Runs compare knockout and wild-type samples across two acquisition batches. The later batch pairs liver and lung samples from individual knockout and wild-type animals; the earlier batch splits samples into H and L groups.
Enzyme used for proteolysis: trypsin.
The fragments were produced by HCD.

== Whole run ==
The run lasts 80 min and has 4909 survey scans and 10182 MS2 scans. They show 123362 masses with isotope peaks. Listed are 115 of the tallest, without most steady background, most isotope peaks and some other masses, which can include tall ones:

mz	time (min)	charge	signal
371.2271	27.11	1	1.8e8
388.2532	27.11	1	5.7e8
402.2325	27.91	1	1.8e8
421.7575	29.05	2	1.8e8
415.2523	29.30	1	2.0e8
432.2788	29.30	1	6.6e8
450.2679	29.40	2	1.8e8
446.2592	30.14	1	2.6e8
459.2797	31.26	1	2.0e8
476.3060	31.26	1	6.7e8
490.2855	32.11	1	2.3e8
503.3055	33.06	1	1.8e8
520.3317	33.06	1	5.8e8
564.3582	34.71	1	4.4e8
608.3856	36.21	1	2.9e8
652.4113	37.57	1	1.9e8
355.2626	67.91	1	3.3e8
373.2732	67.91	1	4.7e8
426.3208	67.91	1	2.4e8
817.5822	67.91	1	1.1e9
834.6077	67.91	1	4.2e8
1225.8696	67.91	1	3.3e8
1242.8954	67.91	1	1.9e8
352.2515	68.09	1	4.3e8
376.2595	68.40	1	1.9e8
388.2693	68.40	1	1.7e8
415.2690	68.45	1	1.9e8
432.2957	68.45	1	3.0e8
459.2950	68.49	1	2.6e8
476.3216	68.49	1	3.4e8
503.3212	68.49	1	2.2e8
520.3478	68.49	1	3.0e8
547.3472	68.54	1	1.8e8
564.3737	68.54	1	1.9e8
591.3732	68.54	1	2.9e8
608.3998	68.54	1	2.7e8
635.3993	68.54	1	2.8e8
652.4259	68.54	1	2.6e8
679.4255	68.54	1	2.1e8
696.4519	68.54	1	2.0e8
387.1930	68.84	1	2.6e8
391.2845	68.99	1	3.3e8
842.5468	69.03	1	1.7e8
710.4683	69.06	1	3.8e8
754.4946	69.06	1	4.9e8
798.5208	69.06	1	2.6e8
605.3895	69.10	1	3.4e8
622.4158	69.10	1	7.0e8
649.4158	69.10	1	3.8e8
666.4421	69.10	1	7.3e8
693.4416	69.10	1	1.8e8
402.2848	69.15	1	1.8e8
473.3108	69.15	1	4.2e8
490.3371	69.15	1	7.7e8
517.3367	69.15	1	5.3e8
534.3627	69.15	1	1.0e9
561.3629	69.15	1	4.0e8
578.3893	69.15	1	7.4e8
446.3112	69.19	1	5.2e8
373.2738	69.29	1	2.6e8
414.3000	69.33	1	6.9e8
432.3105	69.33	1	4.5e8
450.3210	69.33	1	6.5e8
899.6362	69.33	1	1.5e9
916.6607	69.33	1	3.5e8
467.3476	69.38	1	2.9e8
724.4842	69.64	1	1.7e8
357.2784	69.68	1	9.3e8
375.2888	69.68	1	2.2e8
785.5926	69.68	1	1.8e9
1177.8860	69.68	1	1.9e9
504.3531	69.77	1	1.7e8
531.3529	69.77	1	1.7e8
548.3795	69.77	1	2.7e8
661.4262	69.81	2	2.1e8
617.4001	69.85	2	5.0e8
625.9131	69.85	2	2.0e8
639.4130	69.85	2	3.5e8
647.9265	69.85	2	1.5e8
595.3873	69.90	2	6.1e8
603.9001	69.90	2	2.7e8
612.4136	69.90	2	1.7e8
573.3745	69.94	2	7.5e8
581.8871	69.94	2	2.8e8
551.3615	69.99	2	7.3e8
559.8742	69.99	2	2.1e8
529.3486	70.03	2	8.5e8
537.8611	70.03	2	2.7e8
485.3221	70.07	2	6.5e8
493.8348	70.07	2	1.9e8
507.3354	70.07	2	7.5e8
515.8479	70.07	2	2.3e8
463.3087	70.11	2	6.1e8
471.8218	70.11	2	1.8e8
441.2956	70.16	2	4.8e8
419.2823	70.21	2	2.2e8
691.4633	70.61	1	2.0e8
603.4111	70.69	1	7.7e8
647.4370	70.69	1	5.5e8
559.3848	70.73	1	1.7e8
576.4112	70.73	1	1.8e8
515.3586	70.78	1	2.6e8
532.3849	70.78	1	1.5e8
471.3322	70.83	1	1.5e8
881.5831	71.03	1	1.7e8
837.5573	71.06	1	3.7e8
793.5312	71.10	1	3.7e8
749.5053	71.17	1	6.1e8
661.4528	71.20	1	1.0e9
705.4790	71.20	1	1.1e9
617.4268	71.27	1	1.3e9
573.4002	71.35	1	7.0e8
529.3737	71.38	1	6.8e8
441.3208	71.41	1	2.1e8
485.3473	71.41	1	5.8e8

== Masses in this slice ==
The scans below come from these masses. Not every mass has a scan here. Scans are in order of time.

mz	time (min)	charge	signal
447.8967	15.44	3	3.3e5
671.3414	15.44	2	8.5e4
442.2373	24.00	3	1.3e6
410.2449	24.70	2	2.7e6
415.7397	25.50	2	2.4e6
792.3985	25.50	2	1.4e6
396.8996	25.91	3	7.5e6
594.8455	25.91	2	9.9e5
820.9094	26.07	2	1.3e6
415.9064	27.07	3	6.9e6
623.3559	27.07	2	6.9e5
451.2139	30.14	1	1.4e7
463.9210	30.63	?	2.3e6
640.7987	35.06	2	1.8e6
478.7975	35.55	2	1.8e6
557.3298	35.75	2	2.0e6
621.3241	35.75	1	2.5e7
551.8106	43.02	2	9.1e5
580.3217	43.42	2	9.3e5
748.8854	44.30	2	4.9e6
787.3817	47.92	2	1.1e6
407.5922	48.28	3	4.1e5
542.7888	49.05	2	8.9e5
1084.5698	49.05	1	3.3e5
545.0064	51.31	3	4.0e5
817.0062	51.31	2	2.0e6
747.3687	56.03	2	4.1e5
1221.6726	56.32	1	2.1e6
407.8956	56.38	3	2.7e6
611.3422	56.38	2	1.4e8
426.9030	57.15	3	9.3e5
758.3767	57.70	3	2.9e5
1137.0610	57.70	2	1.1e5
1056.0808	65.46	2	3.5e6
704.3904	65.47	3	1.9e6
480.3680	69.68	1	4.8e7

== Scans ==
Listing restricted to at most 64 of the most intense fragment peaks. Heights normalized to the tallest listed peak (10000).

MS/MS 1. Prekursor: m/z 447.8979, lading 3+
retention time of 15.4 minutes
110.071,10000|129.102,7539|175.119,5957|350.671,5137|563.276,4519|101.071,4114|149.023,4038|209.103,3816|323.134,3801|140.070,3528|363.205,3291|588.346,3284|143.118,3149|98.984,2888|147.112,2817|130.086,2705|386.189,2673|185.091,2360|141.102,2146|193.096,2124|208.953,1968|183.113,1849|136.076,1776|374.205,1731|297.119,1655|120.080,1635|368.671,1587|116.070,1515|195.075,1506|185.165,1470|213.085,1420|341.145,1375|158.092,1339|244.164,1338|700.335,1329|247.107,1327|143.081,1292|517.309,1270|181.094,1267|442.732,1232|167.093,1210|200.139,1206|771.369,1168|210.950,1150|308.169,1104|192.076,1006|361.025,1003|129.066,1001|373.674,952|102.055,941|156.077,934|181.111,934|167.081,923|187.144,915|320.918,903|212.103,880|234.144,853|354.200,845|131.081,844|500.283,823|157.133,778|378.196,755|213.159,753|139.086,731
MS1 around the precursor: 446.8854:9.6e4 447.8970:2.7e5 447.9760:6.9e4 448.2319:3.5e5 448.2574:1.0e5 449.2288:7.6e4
Candidates:
- ETQVIAHGQGSSK | almost certain, 99%
Matched peaks:
101.071 imm Q
102.055 a1
110.071 imm H
129.102 y1-H2O
130.086 y1-NH3
147.112 y1
213.085 b2-H2O
234.144 y2
341.145 b3-H2O
350.671 y7++
378.196 y4
386.189 y8++
442.732 y9++
563.276 y6
700.335 y7
771.369 y8

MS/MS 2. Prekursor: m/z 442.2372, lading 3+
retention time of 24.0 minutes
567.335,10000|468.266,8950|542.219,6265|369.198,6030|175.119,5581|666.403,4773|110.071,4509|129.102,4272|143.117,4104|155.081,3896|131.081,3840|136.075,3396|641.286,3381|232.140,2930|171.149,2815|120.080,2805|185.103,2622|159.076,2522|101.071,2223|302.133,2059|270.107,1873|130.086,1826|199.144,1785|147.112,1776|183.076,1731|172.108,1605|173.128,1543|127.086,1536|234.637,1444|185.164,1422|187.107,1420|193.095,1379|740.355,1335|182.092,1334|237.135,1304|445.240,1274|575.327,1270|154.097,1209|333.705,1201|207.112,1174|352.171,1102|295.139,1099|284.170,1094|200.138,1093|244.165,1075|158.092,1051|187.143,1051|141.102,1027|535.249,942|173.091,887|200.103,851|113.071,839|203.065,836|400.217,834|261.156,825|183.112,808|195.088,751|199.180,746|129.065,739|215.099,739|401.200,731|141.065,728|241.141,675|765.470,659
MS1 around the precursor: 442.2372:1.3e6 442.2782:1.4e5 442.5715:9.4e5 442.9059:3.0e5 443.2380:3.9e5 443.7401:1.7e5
Candidates:
- QASASDVVVVHGR | almost certain, 99%
Matched peaks:
101.071 a1
110.071 imm H
131.081 AS-CO internal
141.065 AS-H2O internal
158.092 y1-NH3
159.076 AS internal
171.149 VV-CO internal
172.108 a2
175.119 y1
182.092 b2-H2O
183.076 b2-NH3
185.103 y3++
195.088 HG internal
199.144 VV internal
200.103 b2
203.065 SD internal
232.140 y2
234.637 y4++
237.135 VH internal
270.107 b3-NH3
284.170 y5++
302.133 SDV internal
333.705 y6++
352.171 y3-NH3
369.198 y3
401.200 SDVV internal
468.266 y4
542.219 b6-H2O
567.335 y5
641.286 b7-H2O
666.403 y6
740.355 b8-H2O
765.470 y7

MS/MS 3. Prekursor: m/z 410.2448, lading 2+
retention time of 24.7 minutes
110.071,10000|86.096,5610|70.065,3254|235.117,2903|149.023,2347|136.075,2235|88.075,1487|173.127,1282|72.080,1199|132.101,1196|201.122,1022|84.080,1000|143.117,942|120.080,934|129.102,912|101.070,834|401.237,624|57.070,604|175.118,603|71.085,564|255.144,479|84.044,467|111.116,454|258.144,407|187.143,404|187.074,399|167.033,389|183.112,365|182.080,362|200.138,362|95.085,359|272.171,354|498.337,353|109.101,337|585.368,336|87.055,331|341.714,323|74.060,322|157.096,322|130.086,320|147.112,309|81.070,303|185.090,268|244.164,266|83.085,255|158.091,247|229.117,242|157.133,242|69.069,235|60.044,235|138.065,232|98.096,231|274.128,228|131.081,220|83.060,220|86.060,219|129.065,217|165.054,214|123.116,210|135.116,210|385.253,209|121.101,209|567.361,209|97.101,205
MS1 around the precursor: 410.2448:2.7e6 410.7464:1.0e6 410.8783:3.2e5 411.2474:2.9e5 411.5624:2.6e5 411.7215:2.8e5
Candidates:
- HPSLLPR | more likely than not, 80%
- HPSILPR | less likely, 10%
Matched peaks, assuming the first:
60.044 imm S
70.065 imm P
86.096 imm L/I
110.071 imm H
157.096 PS-CO internal
158.091 y1-NH3
173.127 SL-CO internal
175.118 y1
183.112 SL-H2O internal
185.090 PS internal
201.122 SL internal
235.117 b2
255.144 y2-NH3
272.171 y2
341.714 y6++
385.253 y3
401.237 p-H2O++
498.337 y4
567.361 y5-H2O
585.368 y5

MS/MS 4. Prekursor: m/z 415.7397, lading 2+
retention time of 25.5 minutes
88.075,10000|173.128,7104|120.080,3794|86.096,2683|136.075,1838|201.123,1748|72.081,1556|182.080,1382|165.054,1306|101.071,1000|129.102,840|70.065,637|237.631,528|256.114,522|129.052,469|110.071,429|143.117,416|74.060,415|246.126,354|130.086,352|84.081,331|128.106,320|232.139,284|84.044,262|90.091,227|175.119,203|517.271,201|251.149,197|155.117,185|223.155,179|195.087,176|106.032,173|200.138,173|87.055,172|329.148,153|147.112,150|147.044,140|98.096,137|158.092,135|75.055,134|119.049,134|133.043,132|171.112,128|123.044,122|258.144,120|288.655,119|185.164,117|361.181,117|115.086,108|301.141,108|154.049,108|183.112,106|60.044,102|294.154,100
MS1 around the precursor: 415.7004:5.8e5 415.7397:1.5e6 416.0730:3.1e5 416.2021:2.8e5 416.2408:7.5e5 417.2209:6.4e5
Candidates:
- TVLGVEGR | more likely than not, 65%
Matched peaks:
72.081 imm V
74.060 a1
84.044 imm E-H2O
86.096 imm L/I
158.092 y1-NH3
173.128 a2
175.119 y1
183.112 b2-H2O
201.123 b2
232.139 y2
361.181 y3
517.271 y5

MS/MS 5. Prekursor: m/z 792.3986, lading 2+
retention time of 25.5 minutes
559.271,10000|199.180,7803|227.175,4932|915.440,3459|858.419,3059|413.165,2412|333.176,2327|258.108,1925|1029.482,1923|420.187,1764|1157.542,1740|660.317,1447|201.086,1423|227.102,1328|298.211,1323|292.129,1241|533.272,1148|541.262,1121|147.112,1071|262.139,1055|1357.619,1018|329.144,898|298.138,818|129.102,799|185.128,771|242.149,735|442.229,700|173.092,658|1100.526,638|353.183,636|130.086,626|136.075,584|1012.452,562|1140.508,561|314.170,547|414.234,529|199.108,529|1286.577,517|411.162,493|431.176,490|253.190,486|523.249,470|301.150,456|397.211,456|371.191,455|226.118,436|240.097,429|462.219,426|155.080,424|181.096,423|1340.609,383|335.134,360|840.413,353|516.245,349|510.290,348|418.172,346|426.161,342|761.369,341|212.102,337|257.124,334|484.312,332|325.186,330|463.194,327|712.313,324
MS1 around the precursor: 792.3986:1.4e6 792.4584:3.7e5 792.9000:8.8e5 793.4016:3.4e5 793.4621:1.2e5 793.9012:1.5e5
Candidates:
- IIAEGANGPTTPEADK | almost certain, 99%
Matched peaks:
129.102 y1-H2O
130.086 y1-NH3
147.112 y1
155.080 GP internal
173.092 AE-CO internal
181.096 PT-H2O internal
185.128 IA internal
199.108 PT internal
199.180 a2
201.086 AE internal
227.102 PE internal
227.175 b2
240.097 AEG-H2O internal
258.108 AEG internal
262.139 y2
298.138 PEA internal
298.211 b3
314.170 IAE internal
329.144 AEGA internal
333.176 y3
371.191 IAEG internal
413.165 PEAD internal
462.219 y4
541.262 y5-H2O
559.271 y5
660.317 y6
761.369 y7
840.413 y8-H2O
858.419 y8
915.440 y9
1012.452 y10-NH3
1029.482 y10
1100.526 y11
1140.508 y12-NH3
1157.542 y12
1286.577 y13
1357.619 y14

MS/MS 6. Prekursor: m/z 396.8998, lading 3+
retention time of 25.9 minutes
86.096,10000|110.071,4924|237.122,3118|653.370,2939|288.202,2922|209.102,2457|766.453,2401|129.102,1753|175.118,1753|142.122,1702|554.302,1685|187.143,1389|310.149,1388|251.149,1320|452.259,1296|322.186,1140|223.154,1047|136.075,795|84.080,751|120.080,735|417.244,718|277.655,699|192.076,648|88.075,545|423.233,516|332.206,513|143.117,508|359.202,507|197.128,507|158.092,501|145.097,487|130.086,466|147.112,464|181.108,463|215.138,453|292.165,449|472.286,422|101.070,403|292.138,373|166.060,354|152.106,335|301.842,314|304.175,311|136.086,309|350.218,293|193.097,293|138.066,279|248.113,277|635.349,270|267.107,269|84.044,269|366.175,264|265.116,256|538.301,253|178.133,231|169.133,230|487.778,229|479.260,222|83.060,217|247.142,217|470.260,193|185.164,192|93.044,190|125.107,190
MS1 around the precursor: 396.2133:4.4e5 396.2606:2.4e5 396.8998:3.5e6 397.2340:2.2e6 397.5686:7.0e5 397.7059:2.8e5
Candidates:
- ITAHLVHELR | almost certain, 99%
Matched peaks:
84.044 imm E-H2O
86.096 imm L/I
110.071 imm H
158.092 y1-NH3
175.118 y1
181.108 AH-CO internal
187.143 a2
197.128 b2-H2O
209.102 AH internal
215.138 b2
223.154 HL-CO internal
251.149 HL internal
267.107 HE internal
277.655 y4++
288.202 y2
292.138 TAH-H2O internal
301.842 y7+++
310.149 TAH internal
322.186 AHL internal
350.218 HLV internal
359.202 y9+++
366.175 VHE internal
417.244 y3
423.233 b4
452.259 y7++
479.260 y8-NH3++
487.778 y8++
538.301 y9++
554.302 y4
653.370 y5
766.453 y6

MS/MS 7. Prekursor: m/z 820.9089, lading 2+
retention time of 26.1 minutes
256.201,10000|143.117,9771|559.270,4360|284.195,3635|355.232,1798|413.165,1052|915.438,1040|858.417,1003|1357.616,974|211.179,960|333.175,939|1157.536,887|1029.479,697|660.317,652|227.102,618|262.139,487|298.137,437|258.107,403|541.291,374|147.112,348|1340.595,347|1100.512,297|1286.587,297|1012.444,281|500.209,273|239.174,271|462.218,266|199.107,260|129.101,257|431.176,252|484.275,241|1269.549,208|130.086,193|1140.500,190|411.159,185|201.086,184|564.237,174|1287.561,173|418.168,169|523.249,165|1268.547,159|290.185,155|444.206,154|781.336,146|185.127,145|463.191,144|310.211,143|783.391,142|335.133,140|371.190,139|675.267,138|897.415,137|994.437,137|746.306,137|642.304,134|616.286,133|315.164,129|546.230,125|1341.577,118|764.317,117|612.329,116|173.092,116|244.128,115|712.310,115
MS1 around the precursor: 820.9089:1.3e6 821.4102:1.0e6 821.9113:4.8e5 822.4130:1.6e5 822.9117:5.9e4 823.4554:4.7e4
Relative to scan 5, this peptide measures about 57.02 Da heavier. Recurring here: scan 5's y6, y8, y9, y10, y11, y12, y13 and y14. Moved by the same mass: that scan's b2 to 284.195, b3 to 355.232.
Candidates:
- (cam)-IIAEGANGPTTPEADK | more likely than not, 70%
Matched peaks:
129.101 y1-H2O
130.086 y1-NH3
143.117 a1
147.112 y1
173.092 AE-CO internal
185.127 IA internal
199.107 PT internal
201.086 AE internal
227.102 PE internal
244.128 y2-H2O
256.201 a2
258.107 AEG internal
262.139 y2
284.195 b2
298.137 PEA internal
315.164 y3-H2O
333.175 y3
355.232 b3
371.190 IAEG internal
413.165 PEAD internal
444.206 y4-H2O
462.218 y4
484.275 b4
541.291 b5
559.270 y5
612.329 b6
642.304 y6-H2O
660.317 y6
783.391 b8
858.417 y8
915.438 y9
1012.444 y10-NH3
1029.479 y10
1100.512 y11
1157.536 y12
1269.549 y13-NH3
1286.587 y13
1340.595 y14-NH3
1357.616 y14

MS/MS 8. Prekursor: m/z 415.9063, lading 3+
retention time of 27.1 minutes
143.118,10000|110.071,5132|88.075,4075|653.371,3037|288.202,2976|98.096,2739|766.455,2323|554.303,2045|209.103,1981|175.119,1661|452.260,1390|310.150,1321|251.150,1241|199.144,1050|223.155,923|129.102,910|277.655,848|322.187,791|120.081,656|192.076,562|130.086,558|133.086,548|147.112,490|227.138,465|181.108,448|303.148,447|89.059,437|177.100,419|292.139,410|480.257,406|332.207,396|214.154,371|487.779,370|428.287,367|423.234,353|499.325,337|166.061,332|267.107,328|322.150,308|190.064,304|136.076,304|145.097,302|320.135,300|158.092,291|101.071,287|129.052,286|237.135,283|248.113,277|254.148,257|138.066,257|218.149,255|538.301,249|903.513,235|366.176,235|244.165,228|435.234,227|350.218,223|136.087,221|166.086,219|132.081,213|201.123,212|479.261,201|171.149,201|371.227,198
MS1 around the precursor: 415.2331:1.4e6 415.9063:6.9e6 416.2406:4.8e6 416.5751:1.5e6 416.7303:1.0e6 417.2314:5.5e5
Compared with scan 6, the neutral mass is about 57.02 Da heavier. Recurring here: that scan's y2, y4, y4++, y5, y6, y7++, y8++ and y9++. Shifted by that mass: that scan's b4 to 480.257.
Candidates:
- (cam)-ITAHLVHELR | highly likely, 90%
Matched peaks:
110.071 imm H
143.118 a1
158.092 y1-NH3
175.119 y1
181.108 AH-CO internal
209.103 AH internal
223.155 HL-CO internal
237.135 VH internal
244.165 a2
251.150 HL internal
254.148 b2-H2O
267.107 HE internal
277.655 y4++
288.202 y2
292.139 TAH-H2O internal
310.150 TAH internal
322.187 AHL internal
350.218 HLV internal
366.176 VHE internal
423.234 TAHL internal
452.260 y7++
479.261 y8-NH3++
480.257 b4
487.779 y8++
538.301 y9++
554.303 y4
653.371 y5
766.455 y6
903.513 y7

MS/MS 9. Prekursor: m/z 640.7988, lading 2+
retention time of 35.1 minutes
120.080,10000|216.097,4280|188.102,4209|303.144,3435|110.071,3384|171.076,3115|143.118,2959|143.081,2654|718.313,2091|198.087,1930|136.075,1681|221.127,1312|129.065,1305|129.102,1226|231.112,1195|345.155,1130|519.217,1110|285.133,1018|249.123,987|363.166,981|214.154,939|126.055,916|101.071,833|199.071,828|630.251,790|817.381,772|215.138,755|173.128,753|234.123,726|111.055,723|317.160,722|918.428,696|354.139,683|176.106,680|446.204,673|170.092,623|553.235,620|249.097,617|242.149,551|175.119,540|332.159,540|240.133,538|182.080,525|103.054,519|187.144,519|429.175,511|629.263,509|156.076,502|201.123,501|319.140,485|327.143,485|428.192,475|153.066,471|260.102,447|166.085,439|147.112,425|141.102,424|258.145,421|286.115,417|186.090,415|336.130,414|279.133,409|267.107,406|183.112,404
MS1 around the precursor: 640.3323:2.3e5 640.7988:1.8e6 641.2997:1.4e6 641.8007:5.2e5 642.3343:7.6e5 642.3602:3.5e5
Candidates:
- NTFTVAQSEHF | almost certain, 99%
Matched peaks:
101.071 imm Q
110.071 imm H
120.080 imm F
166.085 y1
173.128 TV-CO internal
183.112 TV-H2O internal
188.102 a2
198.087 b2-H2O
199.071 b2-NH3
201.123 TV internal
216.097 b2
221.127 TF-CO internal
231.112 TF-H2O internal
249.097 EH-H2O internal
249.123 TF internal
267.107 EH internal
285.133 y2-H2O
303.144 y2
336.130 SEH-H2O internal
345.155 b3-H2O
354.139 SEH internal
363.166 b3
446.204 b4-H2O
519.217 y4
629.263 y5-H2O
630.251 y5-NH3
718.313 y6
817.381 y7
918.428 y8

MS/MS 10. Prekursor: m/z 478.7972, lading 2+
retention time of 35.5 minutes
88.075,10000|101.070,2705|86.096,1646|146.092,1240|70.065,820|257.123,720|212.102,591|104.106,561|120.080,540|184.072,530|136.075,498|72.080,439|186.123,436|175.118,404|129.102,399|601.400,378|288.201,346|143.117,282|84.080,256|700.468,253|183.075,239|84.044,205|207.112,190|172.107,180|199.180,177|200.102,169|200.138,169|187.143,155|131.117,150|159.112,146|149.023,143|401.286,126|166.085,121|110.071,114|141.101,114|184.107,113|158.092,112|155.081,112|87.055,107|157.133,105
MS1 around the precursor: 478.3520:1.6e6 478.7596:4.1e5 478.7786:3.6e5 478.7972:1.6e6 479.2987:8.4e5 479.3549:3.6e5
Candidates:
- (cam)-AQVSLLIR | more likely than not, 75%
Matched peaks:
72.080 imm V
84.044 imm Q-NH3
86.096 imm L/I
101.070 a1
158.092 y1-NH3
175.118 y1
257.123 b2
288.201 y2
401.286 y3
601.400 y5
700.468 y6

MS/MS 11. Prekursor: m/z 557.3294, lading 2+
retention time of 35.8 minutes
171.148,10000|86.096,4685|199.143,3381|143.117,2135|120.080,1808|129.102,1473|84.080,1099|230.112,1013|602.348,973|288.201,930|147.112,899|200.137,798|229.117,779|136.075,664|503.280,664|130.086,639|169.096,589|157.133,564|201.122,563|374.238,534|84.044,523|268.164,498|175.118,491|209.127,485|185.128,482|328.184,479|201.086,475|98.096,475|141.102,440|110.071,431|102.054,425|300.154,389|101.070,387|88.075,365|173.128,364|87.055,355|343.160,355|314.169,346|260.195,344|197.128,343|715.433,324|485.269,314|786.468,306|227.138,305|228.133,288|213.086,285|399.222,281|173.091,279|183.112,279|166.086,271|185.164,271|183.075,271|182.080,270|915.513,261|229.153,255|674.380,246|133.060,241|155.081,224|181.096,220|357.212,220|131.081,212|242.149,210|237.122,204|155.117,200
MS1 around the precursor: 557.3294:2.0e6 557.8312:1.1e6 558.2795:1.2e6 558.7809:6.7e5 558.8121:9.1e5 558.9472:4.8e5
Candidates:
- VVEAIVENLK | almost certain, 99%
Matched peaks:
84.044 imm E-H2O
84.080 imm K-NH3
86.096 imm L/I
87.055 imm N
102.054 imm E
129.102 y1-H2O
130.086 y1-NH3
147.112 y1
157.133 AI-CO internal
171.148 a2
173.091 EA-CO internal
183.075 EA-H2O internal
185.128 AI internal
199.143 b2
200.137 NL-CO internal
201.086 EA internal
201.122 VE-CO internal
228.133 NL internal
229.117 VE internal
260.195 y2
300.154 VEA internal
314.169 EAI internal
328.184 b3
343.160 VEN internal
357.212 y3-NH3
374.238 y3
399.222 b4
485.269 y4-H2O
503.280 y4
602.348 y5
715.433 y6
786.468 y7
915.513 y8

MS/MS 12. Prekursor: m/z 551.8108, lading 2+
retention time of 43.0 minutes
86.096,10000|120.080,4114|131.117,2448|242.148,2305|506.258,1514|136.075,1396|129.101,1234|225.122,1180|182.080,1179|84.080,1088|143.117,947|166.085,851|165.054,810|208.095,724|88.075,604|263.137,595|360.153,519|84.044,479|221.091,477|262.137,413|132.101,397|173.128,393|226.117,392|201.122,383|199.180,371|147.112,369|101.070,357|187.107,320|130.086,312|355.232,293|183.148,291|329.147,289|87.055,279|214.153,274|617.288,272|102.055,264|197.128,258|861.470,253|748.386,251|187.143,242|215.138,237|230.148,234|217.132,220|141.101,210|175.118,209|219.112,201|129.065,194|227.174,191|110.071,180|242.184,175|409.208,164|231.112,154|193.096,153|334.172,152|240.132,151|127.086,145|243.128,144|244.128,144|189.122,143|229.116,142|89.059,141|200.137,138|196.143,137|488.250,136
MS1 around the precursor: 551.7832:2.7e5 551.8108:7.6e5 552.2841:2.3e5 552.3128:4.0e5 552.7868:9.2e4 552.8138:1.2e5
Candidates:
- LQLLEPFDK | almost certain, 99%
Matched peaks:
84.044 imm E-H2O
84.080 imm K-NH3
86.096 imm L/I
101.070 imm Q
102.055 imm E
120.080 imm F
129.101 y1-H2O
130.086 y1-NH3
147.112 y1
199.180 LL-CO internal
214.153 a2
225.122 b2-NH3
227.174 LL internal
242.148 b2
244.128 y2-H2O
262.137 y2
355.232 b3
360.153 PFD internal
409.208 y3
488.250 y4-H2O
506.258 y4
617.288 y5-H2O
748.386 y6
861.470 y7

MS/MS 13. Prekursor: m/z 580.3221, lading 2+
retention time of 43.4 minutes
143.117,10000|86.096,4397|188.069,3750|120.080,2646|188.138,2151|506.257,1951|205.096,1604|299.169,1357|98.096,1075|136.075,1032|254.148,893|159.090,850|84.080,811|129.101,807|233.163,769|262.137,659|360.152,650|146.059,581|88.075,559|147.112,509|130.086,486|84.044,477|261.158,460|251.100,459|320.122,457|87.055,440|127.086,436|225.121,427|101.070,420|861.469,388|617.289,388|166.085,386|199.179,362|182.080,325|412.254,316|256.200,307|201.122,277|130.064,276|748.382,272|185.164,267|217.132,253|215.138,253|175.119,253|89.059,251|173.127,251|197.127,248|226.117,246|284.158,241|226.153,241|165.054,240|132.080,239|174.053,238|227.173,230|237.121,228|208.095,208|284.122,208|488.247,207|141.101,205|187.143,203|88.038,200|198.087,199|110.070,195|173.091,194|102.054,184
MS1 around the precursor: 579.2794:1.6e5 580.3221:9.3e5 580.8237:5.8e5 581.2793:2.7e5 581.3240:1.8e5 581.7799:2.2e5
Relative to scan 12, the neutral mass is about 57.02 Da heavier. Shared peaks include scan 12's y1, y2, y4, y6 and y7. Moved by the same mass: scan 12's b2 to 299.169, b3 to 412.254.
Candidates:
- (cam)-LQLLEPFDK | more likely than not, 65%
Matched peaks:
84.044 imm E-H2O
84.080 imm K-NH3
86.096 imm L/I
88.038 imm D
101.070 imm Q
102.054 imm E
120.080 imm F
129.101 y1-H2O
130.086 y1-NH3
143.117 a1
147.112 y1
199.179 LL-CO internal
227.173 LL internal
262.137 y2
299.169 b2
360.152 PFD internal
412.254 b3
488.247 y4-H2O
506.257 y4
617.289 y5-H2O
748.382 y6
861.469 y7

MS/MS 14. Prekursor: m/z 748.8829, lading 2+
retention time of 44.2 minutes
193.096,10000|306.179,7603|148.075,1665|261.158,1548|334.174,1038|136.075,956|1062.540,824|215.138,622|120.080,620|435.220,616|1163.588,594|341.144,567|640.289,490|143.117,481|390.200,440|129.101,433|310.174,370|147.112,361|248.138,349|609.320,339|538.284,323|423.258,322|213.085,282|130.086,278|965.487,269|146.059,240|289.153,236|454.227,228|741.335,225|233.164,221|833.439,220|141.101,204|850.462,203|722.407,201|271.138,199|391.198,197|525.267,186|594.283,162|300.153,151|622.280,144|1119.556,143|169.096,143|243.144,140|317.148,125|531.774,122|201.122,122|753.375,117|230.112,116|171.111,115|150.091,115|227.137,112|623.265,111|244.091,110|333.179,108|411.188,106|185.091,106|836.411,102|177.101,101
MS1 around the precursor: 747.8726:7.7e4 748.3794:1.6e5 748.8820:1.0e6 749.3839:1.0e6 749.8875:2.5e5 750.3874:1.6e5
Candidates:
- (cam)-YITPDQLADLYK | more likely than not, 75%
Matched peaks:
129.101 y1-H2O
130.086 y1-NH3
136.075 imm Y
147.112 y1
185.091 PD-CO internal
193.096 a1
213.085 PD internal
215.138 IT internal
244.091 DQ internal
300.153 LAD internal
306.179 a2
310.174 y2
334.174 b2
341.144 PDQ internal
423.258 y3
435.220 b3
454.227 PDQL internal
525.267 PDQLA internal
531.774 y9++
538.284 y4
609.320 y5
640.289 PDQLAD internal
722.407 y6
833.439 y7-NH3
850.462 y7
965.487 y8
1062.540 y9
1163.588 y10

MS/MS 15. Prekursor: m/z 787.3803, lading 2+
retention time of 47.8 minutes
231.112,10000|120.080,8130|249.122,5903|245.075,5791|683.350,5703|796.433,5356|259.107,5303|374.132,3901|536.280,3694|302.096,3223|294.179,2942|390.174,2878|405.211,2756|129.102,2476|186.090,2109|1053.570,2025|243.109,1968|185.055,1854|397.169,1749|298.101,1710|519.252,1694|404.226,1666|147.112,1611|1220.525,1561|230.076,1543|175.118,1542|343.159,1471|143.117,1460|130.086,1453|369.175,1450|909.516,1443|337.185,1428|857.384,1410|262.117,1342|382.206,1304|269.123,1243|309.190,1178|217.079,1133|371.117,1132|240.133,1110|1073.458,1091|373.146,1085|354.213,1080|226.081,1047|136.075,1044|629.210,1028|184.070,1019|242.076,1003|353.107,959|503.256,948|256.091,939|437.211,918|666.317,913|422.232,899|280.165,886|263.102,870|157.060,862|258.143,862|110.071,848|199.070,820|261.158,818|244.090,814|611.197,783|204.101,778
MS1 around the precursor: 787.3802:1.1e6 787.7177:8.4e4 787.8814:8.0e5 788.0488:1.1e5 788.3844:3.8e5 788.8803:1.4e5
Candidates:
- EFDEGSIIFNQFK | almost certain, 99%
Matched peaks:
120.080 imm F
129.102 y1-H2O
130.086 y1-NH3
147.112 y1
217.079 DE-CO internal
240.133 GSI-H2O internal
243.109 NQ internal
245.075 DE internal
249.122 a2
258.143 GSI internal
259.107 b2-H2O
261.158 IF internal
262.117 FN internal
263.102 FD internal
294.179 y2
302.096 DEG internal
374.132 b3-H2O
390.174 FNQ internal
404.226 y3-H2O
405.211 y3-NH3
422.232 y3
503.256 IFNQ internal
519.252 y4-NH3
536.280 y4
666.317 y5-NH3
683.350 y5
796.433 y6
909.516 y7
1053.570 y9

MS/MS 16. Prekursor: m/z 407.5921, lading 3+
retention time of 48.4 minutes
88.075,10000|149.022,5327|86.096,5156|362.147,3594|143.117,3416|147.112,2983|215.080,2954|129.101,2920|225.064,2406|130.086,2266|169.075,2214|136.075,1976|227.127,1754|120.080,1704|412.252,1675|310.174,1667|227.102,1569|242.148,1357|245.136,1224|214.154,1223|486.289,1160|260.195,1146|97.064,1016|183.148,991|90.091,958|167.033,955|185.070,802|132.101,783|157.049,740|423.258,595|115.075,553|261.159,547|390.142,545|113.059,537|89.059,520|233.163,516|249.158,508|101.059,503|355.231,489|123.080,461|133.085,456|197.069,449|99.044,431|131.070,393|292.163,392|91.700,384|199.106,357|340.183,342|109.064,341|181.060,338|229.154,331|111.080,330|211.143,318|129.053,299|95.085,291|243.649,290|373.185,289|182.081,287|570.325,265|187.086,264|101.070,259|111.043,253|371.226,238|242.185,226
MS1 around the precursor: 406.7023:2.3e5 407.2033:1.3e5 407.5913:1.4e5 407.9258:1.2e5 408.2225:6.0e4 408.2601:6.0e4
Candidates:
- (cam)-IALGIPLPEIK | more likely than not, 75%
Matched peaks:
86.096 imm L/I
129.101 y1-H2O
130.086 y1-NH3
143.117 a1
147.112 y1
214.154 a2
242.148 b2
242.185 y2-H2O
243.649 y4++
260.195 y2
340.183 LPE internal
355.231 b3
371.226 y3-H2O
412.252 b4
486.289 y4

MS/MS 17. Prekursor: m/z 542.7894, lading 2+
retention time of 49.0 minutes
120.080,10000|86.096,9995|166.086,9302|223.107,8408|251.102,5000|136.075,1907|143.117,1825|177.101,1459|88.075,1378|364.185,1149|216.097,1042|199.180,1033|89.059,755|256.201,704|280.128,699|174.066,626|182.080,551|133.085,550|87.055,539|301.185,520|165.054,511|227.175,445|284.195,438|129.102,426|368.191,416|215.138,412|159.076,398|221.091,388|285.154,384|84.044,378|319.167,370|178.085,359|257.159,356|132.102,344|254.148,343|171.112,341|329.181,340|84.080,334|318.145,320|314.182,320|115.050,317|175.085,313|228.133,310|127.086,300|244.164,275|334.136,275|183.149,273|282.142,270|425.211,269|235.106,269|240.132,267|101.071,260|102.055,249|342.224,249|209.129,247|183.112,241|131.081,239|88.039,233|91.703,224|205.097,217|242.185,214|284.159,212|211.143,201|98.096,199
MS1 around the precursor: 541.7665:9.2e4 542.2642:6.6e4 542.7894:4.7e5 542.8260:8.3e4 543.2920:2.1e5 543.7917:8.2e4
Candidates:
- SYIITGGLGGF | highly likely, 85%
Matched peaks:
86.096 imm L/I
87.055 GG-CO internal
115.050 GG internal
120.080 imm F
131.081 TG-CO internal
136.075 imm Y
143.117 GL-CO internal
159.076 TG internal
166.086 y1
171.112 GL internal
199.180 II-CO internal
205.097 y2-H2O
215.138 IT internal
216.097 TGG internal
223.107 y2
227.175 II internal
228.133 GGL internal
251.102 b2
280.128 y3
285.154 GGLG internal
329.181 ITGG internal
364.185 b3

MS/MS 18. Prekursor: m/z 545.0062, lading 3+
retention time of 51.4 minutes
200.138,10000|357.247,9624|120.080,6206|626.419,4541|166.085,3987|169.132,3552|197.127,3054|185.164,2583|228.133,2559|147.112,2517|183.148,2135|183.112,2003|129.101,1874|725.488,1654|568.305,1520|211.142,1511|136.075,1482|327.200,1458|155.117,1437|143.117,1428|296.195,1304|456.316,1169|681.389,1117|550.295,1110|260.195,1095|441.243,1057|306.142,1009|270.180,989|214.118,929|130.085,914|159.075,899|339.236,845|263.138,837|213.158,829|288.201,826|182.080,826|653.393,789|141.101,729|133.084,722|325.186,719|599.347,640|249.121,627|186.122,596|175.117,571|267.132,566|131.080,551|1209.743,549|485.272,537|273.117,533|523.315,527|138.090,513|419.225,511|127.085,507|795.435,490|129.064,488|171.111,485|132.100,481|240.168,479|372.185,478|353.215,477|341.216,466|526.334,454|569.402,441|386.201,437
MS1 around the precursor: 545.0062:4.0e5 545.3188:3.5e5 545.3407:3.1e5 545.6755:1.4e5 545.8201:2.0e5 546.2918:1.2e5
Candidates:
- NLPVVGSQLVGLVPLK | almost certain, 99%
Matched peaks:
129.101 y1-H2O
130.085 y1-NH3
147.112 y1
200.138 a2
228.133 b2
260.195 y2
270.180 LVG internal
273.117 GSQ internal
296.195 PVV internal
325.186 b3
339.236 y3-H2O
341.216 QLV internal
353.215 PVVG internal
357.247 y3
372.185 VGSQ internal
386.201 GSQL internal
456.316 y4
523.315 b5
568.305 PVVGSQ internal
569.402 y5
626.419 y6
725.488 y7
795.435 b8
1209.743 y12

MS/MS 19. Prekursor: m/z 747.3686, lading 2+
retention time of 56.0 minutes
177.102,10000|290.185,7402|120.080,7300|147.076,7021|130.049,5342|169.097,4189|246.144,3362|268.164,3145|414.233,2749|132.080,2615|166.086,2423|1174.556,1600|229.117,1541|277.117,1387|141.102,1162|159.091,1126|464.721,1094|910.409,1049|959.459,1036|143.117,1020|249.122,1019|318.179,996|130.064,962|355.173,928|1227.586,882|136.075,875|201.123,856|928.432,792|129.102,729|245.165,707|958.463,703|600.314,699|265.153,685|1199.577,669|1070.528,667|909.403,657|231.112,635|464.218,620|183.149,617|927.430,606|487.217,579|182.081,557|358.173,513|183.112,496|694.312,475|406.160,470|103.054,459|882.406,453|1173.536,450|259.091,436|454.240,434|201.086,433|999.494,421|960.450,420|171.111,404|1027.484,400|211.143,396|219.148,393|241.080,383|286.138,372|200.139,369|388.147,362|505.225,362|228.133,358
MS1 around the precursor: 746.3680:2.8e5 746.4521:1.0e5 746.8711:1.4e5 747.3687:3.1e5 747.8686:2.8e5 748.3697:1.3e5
Candidates:
- EFVEEFIWPAVQ | highly likely, 95%
Matched peaks:
120.080 imm F
130.049 y1-NH3
147.076 y1
159.091 imm W
228.133 y2-H2O
229.117 y2-NH3
246.144 y2
249.122 a2
268.164 PAV internal
277.117 b2
355.173 WPA internal
358.173 b3-H2O
388.147 EEF-H2O internal
406.160 EEF internal
414.233 y4
454.240 WPAV internal
487.217 b4-H2O
505.225 b4
600.314 y5

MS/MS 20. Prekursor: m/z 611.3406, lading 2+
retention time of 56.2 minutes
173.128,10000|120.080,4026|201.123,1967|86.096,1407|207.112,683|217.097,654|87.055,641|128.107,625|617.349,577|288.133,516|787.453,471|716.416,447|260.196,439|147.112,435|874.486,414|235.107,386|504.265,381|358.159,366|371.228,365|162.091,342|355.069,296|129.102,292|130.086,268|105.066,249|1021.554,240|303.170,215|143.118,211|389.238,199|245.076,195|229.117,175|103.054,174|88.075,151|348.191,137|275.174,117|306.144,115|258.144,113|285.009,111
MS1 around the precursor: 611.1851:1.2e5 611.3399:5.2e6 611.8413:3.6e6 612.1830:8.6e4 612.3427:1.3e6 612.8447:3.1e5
Candidates:
- SIFSAVLDELK | almost certain, 99%
Matched peaks:
86.096 imm L/I
120.080 imm F
129.102 y1-H2O
130.086 y1-NH3
147.112 y1
173.128 a2
201.123 b2
207.112 FS-CO internal
217.097 FS-H2O internal
229.117 LD internal
235.107 FS internal
245.076 DE internal
258.144 SAV internal
260.196 y2
288.133 FSA-H2O internal
306.144 FSA internal
348.191 b3
358.159 LDE internal
371.228 y3-H2O
389.238 y3
504.265 y4
617.349 y5
716.416 y6
787.453 y7
874.486 y8
1021.554 y9

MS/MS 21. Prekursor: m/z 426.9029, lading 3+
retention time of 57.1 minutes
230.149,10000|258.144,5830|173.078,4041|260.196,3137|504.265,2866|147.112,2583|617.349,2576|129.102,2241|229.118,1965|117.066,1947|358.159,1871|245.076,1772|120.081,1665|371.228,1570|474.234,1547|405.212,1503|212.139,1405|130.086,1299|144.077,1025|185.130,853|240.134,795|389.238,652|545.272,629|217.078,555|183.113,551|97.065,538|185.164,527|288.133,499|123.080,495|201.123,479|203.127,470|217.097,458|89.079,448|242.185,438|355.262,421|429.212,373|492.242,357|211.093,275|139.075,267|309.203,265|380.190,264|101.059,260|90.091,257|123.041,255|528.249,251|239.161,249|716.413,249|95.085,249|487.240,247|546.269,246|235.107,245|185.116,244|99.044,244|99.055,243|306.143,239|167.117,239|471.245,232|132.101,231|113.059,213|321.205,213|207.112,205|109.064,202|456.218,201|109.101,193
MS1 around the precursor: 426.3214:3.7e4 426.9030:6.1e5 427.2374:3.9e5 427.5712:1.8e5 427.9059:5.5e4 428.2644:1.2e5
Against scan 20, the neutral mass is about 57.02 Da heavier. Shared peaks include that scan's y1, y2, y3, y4, y5 and y6. Shifted by that mass: that scan's b2 to 258.144, b3 to 405.212.
Candidates:
- (cam)-SIFSAVLDELK | more likely than not, 75%
Matched peaks:
117.066 a1
120.081 imm F
129.102 y1-H2O
130.086 y1-NH3
147.112 y1
201.123 LD-CO internal
207.112 FS-CO internal
217.097 FS-H2O internal
229.118 LD internal
230.149 a2
235.107 FS internal
240.134 b2-H2O
242.185 y2-H2O
245.076 DE internal
258.144 b2
260.196 y2
288.133 FSA-H2O internal
306.143 FSA internal
358.159 LDE internal
371.228 y3-H2O
389.238 y3
405.212 b3
471.245 LDEL internal
474.234 b4-H2O
487.240 y4-NH3
492.242 b4
504.265 y4
545.272 b5-H2O
617.349 y5
716.413 y6

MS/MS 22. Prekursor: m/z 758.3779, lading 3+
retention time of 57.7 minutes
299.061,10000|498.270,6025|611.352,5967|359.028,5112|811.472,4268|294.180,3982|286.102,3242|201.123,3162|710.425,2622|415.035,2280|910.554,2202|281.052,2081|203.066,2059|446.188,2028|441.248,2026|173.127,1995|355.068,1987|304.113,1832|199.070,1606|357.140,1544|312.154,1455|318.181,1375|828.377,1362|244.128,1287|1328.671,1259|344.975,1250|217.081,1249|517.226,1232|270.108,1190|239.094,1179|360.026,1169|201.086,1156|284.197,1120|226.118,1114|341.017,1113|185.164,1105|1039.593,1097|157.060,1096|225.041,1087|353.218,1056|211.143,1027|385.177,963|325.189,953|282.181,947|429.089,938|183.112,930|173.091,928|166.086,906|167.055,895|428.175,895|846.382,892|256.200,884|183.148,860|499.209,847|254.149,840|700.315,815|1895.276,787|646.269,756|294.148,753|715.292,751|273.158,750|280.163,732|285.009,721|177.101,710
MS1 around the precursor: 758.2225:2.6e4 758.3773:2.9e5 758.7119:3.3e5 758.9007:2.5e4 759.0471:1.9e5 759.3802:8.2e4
Candidates:
- SDTAAAESLVDSSEVTVIGFFK | almost certain, 99%
Matched peaks:
173.091 TA internal
173.127 SL-CO internal
183.112 SL-H2O internal
199.070 DT-H2O internal
201.086 AE internal
201.123 SL internal
203.066 b2
217.081 DT internal
226.118 TAA-H2O internal
244.128 TAA internal
286.102 b3-H2O
294.180 y2
304.113 b3
318.181 IGF internal
357.140 b4-H2O
428.175 b5-H2O
441.248 y3
446.188 b5
498.270 y4
499.209 b6-H2O
517.226 b6
611.352 y5
646.269 b7
710.425 y6
715.292 b8-H2O
811.472 y7
828.377 b9-H2O
846.382 b9
910.554 y8
1039.593 y9
1328.671 y12

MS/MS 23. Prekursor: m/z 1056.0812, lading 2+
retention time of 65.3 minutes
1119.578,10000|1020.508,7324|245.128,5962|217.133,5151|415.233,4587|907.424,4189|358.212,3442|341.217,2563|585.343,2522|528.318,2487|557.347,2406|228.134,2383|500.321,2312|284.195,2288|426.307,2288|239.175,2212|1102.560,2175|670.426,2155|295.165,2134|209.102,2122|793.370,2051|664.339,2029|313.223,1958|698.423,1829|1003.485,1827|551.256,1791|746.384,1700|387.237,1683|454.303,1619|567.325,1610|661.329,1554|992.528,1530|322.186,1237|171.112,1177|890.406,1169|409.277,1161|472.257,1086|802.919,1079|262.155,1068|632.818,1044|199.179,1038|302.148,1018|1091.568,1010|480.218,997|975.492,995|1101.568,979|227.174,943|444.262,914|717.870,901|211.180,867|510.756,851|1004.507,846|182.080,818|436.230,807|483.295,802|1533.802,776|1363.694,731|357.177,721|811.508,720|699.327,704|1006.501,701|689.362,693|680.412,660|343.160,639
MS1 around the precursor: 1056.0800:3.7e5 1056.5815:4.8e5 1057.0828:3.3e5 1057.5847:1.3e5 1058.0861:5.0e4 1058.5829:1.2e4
Candidates:
- AHLNDLENIVPFLGIGLLY | almost certain, 99%
Matched peaks:
182.080 y1
209.102 b2
228.134 GIG internal
284.195 LGI internal
295.165 y2
322.186 b3
341.217 LGIG internal
343.160 LND internal
357.177 LEN internal
358.212 PFL internal
415.233 PFLG internal
436.230 b4
480.218 HLND internal
510.756 b9++
528.318 PFLGI internal
551.256 b5
664.339 b6
890.406 b8-NH3
907.424 b8
1003.485 b9-NH3
1020.508 b9
1101.568 b10-H2O
1102.560 b10-NH3
1119.578 b10
1363.694 b12
1533.802 b14

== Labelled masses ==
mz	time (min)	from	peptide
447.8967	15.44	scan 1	ETQVIAHGQGSSK
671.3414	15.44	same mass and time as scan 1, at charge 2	ETQVIAHGQGSSK
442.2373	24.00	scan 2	QASASDVVVVHGR
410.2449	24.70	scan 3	HPSLLPR (I or L uncertain)
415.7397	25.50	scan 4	TVLGVEGR (uncertain)
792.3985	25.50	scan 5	IIAEGANGPTTPEADK
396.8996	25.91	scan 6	ITAHLVHELR
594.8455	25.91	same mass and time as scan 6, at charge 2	ITAHLVHELR
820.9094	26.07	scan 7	(cam)-IIAEGANGPTTPEADK (uncertain)
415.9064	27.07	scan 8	(cam)-ITAHLVHELR
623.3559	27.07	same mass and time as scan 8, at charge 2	(cam)-ITAHLVHELR
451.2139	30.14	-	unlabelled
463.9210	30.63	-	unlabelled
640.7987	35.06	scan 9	NTFTVAQSEHF
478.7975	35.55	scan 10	(cam)-AQVSLLIR (uncertain)
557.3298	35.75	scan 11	VVEAIVENLK
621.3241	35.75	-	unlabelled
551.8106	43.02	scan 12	LQLLEPFDK
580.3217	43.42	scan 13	(cam)-LQLLEPFDK (uncertain)
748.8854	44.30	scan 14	(cam)-YITPDQLADLYK (uncertain)
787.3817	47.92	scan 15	EFDEGSIIFNQFK
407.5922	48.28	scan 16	(cam)-IALGIPLPEIK (uncertain)
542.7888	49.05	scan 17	SYIITGGLGGF
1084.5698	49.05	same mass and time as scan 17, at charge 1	SYIITGGLGGF
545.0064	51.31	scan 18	NLPVVGSQLVGLVPLK
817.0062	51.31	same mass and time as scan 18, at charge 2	NLPVVGSQLVGLVPLK
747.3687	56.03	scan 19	EFVEEFIWPAVQ
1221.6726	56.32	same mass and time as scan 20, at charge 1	SIFSAVLDELK
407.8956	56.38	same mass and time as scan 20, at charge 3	SIFSAVLDELK
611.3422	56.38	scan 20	SIFSAVLDELK
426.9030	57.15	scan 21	(cam)-SIFSAVLDELK (uncertain)
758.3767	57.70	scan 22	SDTAAAESLVDSSEVTVIGFFK
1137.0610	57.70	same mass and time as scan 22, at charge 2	SDTAAAESLVDSSEVTVIGFFK
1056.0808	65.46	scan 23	AHLNDLENIVPFLGIGLLY
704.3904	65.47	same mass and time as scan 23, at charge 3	AHLNDLENIVPFLGIGLLY
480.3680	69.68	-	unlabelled